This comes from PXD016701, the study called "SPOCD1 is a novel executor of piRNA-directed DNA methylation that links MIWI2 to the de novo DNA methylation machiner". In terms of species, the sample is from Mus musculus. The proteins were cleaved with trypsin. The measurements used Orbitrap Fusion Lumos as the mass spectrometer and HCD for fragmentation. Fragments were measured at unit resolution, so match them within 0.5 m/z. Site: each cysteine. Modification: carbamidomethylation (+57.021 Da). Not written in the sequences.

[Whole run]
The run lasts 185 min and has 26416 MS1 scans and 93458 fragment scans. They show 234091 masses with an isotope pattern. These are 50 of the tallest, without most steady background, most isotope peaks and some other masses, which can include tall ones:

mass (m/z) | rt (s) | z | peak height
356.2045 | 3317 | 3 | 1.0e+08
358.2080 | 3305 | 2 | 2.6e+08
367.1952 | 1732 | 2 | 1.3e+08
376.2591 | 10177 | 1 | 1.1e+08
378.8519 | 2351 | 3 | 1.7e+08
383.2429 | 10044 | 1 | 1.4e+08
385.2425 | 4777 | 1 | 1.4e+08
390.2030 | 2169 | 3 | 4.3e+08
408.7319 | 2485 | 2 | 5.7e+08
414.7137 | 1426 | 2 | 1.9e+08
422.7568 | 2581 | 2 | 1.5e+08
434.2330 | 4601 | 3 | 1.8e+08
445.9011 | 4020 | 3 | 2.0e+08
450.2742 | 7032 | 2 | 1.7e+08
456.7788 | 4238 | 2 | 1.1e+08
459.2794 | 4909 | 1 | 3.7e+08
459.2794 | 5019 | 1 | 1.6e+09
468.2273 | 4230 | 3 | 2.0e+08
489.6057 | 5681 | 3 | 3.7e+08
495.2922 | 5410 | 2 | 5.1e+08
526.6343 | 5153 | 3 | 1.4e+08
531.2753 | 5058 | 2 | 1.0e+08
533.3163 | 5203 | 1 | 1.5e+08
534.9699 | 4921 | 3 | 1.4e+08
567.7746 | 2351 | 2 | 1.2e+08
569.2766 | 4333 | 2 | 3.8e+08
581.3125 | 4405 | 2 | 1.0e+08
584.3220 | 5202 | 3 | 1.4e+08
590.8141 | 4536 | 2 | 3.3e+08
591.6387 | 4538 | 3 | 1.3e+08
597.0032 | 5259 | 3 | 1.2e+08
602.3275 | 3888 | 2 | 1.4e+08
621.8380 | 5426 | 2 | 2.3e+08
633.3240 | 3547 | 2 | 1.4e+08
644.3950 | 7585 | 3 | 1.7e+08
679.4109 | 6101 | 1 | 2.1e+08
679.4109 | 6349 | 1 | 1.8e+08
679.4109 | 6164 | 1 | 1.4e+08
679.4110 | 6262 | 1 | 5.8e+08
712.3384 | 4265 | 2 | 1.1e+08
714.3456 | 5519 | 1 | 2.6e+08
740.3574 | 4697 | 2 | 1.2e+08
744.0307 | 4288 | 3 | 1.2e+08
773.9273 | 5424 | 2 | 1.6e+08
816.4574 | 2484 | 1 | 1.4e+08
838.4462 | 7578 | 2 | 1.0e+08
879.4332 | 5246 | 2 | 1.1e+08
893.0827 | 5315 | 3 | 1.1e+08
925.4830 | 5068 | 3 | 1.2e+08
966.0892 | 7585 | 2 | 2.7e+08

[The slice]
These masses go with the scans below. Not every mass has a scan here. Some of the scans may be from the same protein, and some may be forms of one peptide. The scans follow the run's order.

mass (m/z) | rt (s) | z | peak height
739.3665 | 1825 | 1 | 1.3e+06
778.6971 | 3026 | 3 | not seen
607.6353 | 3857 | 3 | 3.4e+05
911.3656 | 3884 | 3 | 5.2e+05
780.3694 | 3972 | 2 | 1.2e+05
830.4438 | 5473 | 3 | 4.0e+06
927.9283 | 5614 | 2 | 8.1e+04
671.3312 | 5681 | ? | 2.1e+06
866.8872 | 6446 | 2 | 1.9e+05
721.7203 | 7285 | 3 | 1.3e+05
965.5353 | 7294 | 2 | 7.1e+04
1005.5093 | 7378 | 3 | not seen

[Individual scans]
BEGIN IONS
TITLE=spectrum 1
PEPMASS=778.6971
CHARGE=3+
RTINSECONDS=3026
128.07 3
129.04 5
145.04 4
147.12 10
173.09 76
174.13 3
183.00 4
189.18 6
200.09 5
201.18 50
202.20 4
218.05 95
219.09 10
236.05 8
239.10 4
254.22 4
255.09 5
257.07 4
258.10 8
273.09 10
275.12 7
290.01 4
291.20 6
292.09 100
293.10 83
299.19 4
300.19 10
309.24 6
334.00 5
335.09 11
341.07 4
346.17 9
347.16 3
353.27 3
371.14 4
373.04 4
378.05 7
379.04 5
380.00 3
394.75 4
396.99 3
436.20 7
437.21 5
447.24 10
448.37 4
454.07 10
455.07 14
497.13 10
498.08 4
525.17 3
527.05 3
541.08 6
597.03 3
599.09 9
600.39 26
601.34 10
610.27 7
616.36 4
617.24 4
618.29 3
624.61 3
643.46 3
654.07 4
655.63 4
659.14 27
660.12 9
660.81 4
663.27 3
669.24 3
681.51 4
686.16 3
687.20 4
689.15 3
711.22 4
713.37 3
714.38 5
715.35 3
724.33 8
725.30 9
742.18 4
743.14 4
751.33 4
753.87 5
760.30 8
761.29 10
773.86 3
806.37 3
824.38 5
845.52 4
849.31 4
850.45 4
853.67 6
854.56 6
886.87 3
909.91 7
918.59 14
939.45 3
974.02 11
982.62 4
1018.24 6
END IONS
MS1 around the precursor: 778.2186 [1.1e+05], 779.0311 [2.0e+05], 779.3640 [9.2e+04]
Identified fragments:
147.12	y1 +K
275.12	y2 +Q
346.17	y3 +A
447.24	y4 +T
939.45	y8
724.33	y12^2+
773.86	y13^2+ +V
918.59	y15^2+ +EC
201.18	b2 +TV
300.19	b3 +V
371.14	b4 +A
353.27	b4-18
173.09	a2
600.39	a6
448.37	y4 isotope
Possible identities: {"TVVAQECVHQNENNTYTAQK": "confident"}
Source protein: NEDD4-binding protein 2-like 2 (N4bp2, F8VQG7)

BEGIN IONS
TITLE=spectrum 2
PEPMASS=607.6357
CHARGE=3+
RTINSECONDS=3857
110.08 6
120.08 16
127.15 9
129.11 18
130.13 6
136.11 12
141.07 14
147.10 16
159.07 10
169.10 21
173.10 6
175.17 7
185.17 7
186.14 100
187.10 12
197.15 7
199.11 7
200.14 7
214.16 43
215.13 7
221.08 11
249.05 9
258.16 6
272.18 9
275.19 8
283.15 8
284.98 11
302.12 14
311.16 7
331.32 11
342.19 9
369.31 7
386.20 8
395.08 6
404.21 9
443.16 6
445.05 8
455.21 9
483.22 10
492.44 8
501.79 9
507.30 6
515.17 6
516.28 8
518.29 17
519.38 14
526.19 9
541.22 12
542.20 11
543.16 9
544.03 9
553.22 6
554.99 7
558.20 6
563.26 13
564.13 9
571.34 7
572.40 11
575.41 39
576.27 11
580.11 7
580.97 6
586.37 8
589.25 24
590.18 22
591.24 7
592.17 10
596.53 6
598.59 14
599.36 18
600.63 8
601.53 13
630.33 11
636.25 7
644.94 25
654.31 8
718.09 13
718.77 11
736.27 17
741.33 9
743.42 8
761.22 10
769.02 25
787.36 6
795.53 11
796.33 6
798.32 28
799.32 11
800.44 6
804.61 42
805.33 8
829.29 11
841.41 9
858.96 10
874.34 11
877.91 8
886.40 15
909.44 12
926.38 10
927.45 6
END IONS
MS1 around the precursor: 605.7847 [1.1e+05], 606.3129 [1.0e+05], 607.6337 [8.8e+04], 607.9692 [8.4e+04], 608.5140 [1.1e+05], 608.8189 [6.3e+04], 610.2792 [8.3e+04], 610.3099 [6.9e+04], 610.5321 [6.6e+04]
Identified fragments:
147.10	y1 +K
275.19	y2 +Q
404.21	y3 +E
541.22	y4 +H
654.31	y5 +L
741.33	y6 +S
798.32	y7 +G
926.38	y8 +Q
563.26	y10^2+ +AQ
644.94	y11^2+ +Y
769.02	y13^2+ +TF
804.61	y14^2+ +A
214.16	b2 +NV
386.20	b4 +AT
258.16	y2-17
197.15	b2-17
515.17	b5-18
516.28	b5-17
575.41	b11-18^2+
186.14	a2
110.08	immonium H
120.08	immonium F
136.11	immonium Y
799.32	y7 isotope
927.45	y8 isotope
Possible identities: {"NVATFYAQQGSLHEQK": "confident"}
Source protein: NEDD4-binding protein 2-like 2 (N4bp2, F8VQG7)

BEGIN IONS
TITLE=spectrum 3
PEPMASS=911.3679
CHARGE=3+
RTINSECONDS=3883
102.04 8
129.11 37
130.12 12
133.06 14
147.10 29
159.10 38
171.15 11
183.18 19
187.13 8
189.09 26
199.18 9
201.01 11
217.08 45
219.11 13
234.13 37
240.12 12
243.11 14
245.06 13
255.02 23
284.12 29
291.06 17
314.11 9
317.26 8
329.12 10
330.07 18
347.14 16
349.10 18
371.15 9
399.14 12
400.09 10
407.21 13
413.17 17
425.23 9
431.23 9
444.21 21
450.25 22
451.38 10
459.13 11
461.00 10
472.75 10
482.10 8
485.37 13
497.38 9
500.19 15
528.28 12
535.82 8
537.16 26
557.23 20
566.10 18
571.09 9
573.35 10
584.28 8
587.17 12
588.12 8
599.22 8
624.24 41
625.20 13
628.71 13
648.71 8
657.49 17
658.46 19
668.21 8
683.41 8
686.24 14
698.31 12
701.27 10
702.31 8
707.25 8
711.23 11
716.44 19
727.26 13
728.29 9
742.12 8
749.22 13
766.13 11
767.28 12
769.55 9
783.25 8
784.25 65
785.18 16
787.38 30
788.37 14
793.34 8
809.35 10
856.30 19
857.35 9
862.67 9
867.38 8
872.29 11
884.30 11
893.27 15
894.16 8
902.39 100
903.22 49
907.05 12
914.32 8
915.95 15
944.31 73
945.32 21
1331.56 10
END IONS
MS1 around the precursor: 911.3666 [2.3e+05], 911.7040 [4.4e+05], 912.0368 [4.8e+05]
Identified fragments:
147.10	y1 +K
234.13	y2 +S
349.10	y3 +D
450.25	y4 +T
537.16	y5 +S
624.24	y6 +S
784.25	y7 +C
944.31	y8 +C
472.75	y8^2+
1331.56	y12
867.38	y16^2+
915.95	y17^2+ +P
217.08	b2 +SE
330.07	b3 +L
459.13	b4 +E
787.38	b7 +KEA
902.39	b8 +D
500.19	b9^2+ +P
535.82	b10^2+ +A
129.11	y1-18
767.28	y7-17
698.31	b6-18
189.09	a2
431.23	a4
159.10	immonium W
625.20	y6 isotope
785.18	y7 isotope
788.37	b7 isotope
903.22	b8 isotope
945.32	y8 isotope
Possible identities: {"SELEKEADPADESGGSWCCSSTDSK": "confident"}
Source protein: Serine/threonine-protein kinase RIO2 (Riok2, Q9CQS5)

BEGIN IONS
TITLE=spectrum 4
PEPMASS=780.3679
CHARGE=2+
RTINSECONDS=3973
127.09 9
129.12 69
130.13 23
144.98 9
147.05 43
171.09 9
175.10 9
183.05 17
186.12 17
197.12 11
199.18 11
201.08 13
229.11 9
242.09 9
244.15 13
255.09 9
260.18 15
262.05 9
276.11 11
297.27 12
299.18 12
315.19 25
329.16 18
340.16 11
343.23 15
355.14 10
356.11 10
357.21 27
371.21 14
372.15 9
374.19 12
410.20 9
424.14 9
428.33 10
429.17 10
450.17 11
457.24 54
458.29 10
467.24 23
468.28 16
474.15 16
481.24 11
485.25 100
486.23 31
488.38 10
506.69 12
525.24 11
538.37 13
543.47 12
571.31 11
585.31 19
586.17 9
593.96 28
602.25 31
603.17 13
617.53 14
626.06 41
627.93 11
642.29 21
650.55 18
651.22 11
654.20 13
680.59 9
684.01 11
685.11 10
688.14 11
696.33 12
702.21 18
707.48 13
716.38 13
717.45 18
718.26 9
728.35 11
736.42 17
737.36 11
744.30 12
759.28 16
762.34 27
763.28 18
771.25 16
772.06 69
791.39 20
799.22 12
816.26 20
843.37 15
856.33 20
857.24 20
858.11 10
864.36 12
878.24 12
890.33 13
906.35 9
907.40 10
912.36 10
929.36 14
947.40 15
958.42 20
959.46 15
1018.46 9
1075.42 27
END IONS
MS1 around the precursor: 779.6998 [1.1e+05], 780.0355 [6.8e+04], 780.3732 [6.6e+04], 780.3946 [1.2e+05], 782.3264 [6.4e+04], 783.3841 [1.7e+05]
Identified fragments:
147.05	y1 +K
260.18	y2 +L
602.25	y5 +DNL
244.15	b2 +EN
474.15	b4 +TE
958.42	b8
129.12	y1-18
242.09	y2-18
457.24	b4-17
716.38	y6 or b6
771.25	parent-18^2+
458.29	b4-17 isotope
603.17	y5 isotope
959.46	b8 isotope
Possible identities: {"ENTENQQNDNLLK": "tentative"}
Source protein: Protein FAM83B (Fam83b, Q0VBM2), if the peptide is right

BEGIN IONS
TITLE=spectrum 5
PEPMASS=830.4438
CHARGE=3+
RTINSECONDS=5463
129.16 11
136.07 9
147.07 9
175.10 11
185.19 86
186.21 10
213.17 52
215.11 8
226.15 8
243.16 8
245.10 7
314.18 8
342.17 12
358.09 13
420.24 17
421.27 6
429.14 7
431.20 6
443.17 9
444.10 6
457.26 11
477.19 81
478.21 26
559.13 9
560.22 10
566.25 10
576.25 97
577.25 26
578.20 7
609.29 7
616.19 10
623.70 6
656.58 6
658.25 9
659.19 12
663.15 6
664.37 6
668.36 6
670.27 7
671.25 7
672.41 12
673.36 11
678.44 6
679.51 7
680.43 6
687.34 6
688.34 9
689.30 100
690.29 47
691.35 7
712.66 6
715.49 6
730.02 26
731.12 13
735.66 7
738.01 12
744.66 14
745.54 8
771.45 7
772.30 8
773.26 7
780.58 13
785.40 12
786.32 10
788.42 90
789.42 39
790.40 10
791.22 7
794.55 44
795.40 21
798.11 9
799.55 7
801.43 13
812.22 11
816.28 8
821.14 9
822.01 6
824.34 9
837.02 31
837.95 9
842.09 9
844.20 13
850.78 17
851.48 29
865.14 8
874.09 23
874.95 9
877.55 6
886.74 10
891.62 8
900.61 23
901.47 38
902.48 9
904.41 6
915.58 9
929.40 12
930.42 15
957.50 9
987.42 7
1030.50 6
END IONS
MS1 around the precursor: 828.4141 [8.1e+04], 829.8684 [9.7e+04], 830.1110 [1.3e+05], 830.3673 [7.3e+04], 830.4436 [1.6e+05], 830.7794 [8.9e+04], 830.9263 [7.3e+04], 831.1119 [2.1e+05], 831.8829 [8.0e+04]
Identified fragments: -
Possible identities: no reliable match

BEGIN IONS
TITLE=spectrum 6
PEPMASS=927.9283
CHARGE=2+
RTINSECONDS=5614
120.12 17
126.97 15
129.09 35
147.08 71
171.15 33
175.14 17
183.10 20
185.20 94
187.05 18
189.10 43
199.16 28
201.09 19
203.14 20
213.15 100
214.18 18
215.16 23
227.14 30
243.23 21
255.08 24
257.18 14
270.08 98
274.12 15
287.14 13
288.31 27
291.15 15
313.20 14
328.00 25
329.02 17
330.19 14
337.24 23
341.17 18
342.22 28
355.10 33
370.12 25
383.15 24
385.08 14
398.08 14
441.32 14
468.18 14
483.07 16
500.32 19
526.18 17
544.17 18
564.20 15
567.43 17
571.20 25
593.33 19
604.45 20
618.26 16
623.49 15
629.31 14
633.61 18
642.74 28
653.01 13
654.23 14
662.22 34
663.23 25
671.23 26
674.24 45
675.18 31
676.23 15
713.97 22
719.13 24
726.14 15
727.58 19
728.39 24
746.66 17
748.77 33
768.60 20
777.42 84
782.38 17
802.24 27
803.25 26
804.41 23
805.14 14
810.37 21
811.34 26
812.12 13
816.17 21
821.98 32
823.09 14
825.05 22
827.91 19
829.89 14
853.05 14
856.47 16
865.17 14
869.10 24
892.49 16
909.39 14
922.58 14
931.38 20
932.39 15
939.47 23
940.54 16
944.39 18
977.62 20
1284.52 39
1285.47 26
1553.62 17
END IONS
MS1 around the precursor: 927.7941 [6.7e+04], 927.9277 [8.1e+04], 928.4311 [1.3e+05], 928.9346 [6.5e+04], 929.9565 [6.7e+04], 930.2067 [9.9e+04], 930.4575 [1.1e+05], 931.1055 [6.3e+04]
Identified fragments:
189.10	y2 +LG
571.20	y6
821.98	y15^2+
213.15	b2 +VL
341.17	b3 +Q
526.18	b5 +QG
810.37	b7 +HF
939.47	b8 +E
1284.52	b11 +DDD
1553.62	b14 +PDG
777.42	b14^2+
171.15	y2-18
185.20	a2
313.20	a3
441.32	a4
782.38	a7
748.77	b13^2+ or y14-18^2+
120.12	immonium F
940.54	b8 isotope
1285.47	b11 isotope
Possible identities: {"VLQQGHFEDDDPDGLLG": "confident"}
Source protein: Sterile alpha motif domain-containing protein 1 (Samd1, D3YXK1)

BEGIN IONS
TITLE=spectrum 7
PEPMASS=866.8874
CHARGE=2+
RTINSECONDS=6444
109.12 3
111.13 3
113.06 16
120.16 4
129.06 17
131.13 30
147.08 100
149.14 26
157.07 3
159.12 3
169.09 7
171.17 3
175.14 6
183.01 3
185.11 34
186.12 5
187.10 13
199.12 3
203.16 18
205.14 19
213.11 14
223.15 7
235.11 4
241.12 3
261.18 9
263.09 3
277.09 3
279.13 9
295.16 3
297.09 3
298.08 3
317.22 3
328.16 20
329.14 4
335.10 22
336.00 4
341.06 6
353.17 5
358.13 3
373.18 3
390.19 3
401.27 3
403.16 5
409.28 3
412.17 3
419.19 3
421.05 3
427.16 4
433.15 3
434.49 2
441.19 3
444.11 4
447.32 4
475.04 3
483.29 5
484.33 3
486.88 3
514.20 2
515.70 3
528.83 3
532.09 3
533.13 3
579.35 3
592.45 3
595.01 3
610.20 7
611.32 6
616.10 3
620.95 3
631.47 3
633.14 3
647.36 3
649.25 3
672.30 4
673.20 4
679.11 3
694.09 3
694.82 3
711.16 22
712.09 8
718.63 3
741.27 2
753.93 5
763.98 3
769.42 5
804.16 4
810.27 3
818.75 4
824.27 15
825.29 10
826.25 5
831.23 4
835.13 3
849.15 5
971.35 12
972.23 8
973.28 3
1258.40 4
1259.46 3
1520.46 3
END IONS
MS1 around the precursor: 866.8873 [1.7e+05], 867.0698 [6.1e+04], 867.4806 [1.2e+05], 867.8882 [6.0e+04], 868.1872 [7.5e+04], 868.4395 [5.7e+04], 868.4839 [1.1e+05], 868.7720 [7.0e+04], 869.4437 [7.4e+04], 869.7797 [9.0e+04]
Identified fragments:
175.14	y1 +R
335.10	y2 +C
610.20	y4 +CD
711.16	y5 +T
824.27	y6 +L
971.35	y7 +F
1258.40	y10 +GTE
810.27	y13^2+ +VDF
213.11	b2 +IV
328.16	b3 +D
157.07	y1-18
433.15	y3-17
514.20	b5-18
185.11	a2
447.32	a4
120.16	immonium F
712.09	y5 isotope
825.29	y6 isotope
972.23	y7 isotope
1259.46	y10 isotope
Possible identities: {"IVDFGTEFLTCDCR": "confident"}
Source protein: Adhesion G protein-coupled receptor A2 (Adgra2, Q91ZV8)

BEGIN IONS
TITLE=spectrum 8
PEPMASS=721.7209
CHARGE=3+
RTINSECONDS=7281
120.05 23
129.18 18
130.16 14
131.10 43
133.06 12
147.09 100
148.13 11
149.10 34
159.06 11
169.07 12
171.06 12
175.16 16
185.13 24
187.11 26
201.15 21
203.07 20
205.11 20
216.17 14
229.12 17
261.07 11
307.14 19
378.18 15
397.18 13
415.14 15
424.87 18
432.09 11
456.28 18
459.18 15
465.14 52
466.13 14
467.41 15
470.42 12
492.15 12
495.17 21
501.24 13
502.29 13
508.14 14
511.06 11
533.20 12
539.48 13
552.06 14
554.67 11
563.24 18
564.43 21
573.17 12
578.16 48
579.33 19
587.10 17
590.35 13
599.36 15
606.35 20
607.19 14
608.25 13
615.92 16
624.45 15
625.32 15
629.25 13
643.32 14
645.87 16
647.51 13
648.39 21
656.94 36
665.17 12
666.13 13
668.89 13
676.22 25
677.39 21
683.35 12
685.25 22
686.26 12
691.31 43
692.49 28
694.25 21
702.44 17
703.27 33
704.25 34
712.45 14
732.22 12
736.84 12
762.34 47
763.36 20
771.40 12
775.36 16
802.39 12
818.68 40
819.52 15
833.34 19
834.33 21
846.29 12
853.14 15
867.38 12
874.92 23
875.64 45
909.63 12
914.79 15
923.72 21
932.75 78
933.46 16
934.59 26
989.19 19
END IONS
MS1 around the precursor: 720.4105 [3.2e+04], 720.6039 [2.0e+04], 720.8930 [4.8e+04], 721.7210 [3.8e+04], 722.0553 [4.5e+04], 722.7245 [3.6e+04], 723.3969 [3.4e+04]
Identified fragments:
147.09	y1 +K
307.14	y2 +C
378.18	y3 +A
465.14	y4 +S
578.16	y5 +L
691.31	y6 +L
762.34	y7 +A
833.34	y8 +A
648.39	y12^2+
818.68	y15^2+ +SRP
874.92	y16^2+ +L
932.75	y17^2+ +D
989.19	y18^2+ +L
187.11	b2 +AD
415.14	b4 +LD
771.40	b7 +LSR
736.84	b14^2+
656.94	b12-18^2+
159.06	a2
120.05	immonium F
466.13	y4 isotope
579.33	y5 isotope
763.36	y7 isotope
Possible identities: {"ADLDLSRPLFTTAALLSACK": "confident"}
Source protein: Origin recognition complex subunit 6 (Orc6, Q9WUJ8)

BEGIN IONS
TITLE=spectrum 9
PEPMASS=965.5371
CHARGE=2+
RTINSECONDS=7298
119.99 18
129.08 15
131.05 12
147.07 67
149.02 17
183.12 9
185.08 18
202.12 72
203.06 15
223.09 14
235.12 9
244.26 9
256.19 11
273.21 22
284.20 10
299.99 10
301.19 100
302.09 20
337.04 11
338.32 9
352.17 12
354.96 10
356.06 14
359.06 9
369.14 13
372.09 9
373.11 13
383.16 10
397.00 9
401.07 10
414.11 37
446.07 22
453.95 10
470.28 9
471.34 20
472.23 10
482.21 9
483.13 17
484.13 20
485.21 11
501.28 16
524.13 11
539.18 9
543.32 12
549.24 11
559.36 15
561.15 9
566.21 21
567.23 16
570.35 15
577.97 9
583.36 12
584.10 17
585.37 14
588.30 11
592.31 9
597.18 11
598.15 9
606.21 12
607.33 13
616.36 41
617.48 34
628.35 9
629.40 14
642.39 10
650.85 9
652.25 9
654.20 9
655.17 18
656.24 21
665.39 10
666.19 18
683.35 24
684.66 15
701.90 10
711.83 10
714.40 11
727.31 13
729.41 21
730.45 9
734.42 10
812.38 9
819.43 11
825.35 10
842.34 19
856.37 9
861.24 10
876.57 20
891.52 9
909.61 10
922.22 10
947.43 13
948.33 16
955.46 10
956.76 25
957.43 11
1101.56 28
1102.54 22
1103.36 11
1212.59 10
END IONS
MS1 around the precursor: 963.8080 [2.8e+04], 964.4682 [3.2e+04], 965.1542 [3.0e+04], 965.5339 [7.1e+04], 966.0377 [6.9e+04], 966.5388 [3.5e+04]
Identified fragments:
147.07	y1 +K
446.07	y4 +GEL
559.36	y5 +L
616.36	y6 +G
729.41	y7 +L
876.57	y8 +F
947.43	y9 +A
1101.56	y11 +PG
922.22	y18^2+
202.12	b2 +SN
301.19	b3 +V
414.11	b4 +I
501.28	b5 +S
129.08	y1-18
185.08	b2-17
284.20	b3-17
483.13	b5-18
484.13	b5-17
585.37	b6-17
683.35	b7-18
812.38	b8-17
273.21	a3
956.76	parent-18^2+
119.99	immonium F
730.45	y7 isotope
1102.54	y11 isotope
Possible identities: {"SNVISTVQPGAFLGLGELK": "confident"}
Source protein: Adhesion G protein-coupled receptor A2 (Adgra2, Q91ZV8)

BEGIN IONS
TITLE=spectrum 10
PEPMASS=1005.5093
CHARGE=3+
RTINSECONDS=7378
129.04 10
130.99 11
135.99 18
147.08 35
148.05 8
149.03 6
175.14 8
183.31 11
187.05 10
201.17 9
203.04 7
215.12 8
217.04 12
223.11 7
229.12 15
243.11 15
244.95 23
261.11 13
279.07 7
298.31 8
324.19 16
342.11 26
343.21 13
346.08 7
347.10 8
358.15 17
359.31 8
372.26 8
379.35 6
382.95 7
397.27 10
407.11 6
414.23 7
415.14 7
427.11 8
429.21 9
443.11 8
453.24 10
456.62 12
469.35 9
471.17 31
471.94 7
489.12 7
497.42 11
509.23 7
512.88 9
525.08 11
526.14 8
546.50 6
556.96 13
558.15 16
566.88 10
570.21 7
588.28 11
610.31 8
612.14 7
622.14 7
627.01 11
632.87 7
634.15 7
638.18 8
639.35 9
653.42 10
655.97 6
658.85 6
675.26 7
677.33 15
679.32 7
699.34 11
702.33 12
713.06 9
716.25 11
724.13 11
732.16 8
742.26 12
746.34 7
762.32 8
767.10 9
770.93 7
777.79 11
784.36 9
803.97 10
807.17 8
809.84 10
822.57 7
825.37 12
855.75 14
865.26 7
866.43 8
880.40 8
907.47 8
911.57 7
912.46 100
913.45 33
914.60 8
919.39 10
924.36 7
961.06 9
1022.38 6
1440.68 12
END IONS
Identified fragments:
175.14	y1 +R
558.15	y6
702.33	y8 +SG
912.46	y10 +PL
803.97	y16^2+
924.36	y18^2+ +LQ
215.12	b2 +TL
919.39	b9
610.31	b7-18
825.37	b15-18^2+
187.05	a2
135.99	immonium Y
913.45	y10 isotope
Possible identities: {"TLAGITAYQSCLQYPFTSVPLSGGAPGTR as its M+1 isotope": "leaning"}
Source protein: Adhesion G protein-coupled receptor A2 (Adgra2, Q91ZV8), if the peptide is right

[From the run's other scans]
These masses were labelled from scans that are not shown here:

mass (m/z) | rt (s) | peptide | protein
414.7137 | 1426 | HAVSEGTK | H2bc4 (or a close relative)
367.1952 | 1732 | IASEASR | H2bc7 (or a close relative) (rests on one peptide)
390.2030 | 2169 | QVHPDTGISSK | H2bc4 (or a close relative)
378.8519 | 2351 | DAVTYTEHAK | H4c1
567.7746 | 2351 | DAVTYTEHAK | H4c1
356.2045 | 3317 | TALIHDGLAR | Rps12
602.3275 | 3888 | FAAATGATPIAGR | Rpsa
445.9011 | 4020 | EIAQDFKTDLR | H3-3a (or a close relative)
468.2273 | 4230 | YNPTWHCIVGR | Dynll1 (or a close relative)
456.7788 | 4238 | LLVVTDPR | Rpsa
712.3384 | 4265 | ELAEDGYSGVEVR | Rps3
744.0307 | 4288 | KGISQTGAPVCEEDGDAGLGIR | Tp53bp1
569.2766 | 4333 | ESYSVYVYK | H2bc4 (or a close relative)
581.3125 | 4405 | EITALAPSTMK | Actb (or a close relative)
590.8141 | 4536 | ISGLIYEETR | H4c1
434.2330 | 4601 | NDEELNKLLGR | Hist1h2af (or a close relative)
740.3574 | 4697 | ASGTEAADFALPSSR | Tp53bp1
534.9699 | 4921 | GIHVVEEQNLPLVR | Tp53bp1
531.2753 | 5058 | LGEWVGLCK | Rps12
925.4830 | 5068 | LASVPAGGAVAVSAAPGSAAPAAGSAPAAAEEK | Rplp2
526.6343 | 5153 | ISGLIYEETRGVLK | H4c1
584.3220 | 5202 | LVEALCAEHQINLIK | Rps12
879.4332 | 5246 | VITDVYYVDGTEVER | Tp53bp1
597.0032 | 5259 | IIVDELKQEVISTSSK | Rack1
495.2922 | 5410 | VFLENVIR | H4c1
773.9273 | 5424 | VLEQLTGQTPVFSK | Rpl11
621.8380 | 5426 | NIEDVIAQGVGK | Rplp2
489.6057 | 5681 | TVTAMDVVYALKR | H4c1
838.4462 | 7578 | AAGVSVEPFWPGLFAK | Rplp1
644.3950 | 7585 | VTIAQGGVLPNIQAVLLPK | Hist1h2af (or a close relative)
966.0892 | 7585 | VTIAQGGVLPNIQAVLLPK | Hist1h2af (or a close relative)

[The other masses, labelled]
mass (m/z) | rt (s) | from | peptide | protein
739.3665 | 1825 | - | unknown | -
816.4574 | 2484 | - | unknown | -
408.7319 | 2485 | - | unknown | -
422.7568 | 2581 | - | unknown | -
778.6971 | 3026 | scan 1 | TVVAQECVHQNENNTYTAQK | N4bp2
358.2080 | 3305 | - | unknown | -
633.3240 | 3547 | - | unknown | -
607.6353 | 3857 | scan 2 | NVATFYAQQGSLHEQK | N4bp2
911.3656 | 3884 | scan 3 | SELEKEADPADESGGSWCCSSTDSK | Riok2
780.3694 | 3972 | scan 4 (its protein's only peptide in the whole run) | ENTENQQNDNLLK (only a guess) | Fam83b, if the peptide is right (rests on one peptide)
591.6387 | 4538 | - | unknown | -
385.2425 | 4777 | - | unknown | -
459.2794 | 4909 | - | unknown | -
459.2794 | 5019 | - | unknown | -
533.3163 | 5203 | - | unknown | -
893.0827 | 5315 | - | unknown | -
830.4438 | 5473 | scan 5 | unknown | -
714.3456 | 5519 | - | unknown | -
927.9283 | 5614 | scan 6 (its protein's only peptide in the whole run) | VLQQGHFEDDDPDGLLG | Samd1 (rests on one peptide)
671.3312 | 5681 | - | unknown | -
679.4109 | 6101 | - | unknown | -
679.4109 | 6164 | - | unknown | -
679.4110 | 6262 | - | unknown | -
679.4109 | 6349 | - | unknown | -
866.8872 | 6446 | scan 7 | IVDFGTEFLTCDCR | Adgra2
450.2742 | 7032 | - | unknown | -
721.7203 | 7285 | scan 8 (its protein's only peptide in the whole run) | ADLDLSRPLFTTAALLSACK | Orc6 (rests on one peptide)
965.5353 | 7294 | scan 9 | SNVISTVQPGAFLGLGELK | Adgra2
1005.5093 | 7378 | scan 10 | TLAGITAYQSCLQYPFTSVPLSGGAPGTR as its M+1 isotope (uncertain) | Adgra2, if the peptide is right
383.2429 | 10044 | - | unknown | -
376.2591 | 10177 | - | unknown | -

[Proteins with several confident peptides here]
- Scans 1 and 2: 2 peptides of NEDD4-binding protein 2-like 2 (N4bp2, F8VQG7). These scans cover residues 1479-1498 and 1558-1573 of its 1678 residues.
- Scans 7 and 9: 2 peptides of Adhesion G protein-coupled receptor A2 (Adgra2, Q91ZV8). These scans cover residues 117-135 and 184-197 of its 1336 residues. Scan 10 may belong here too.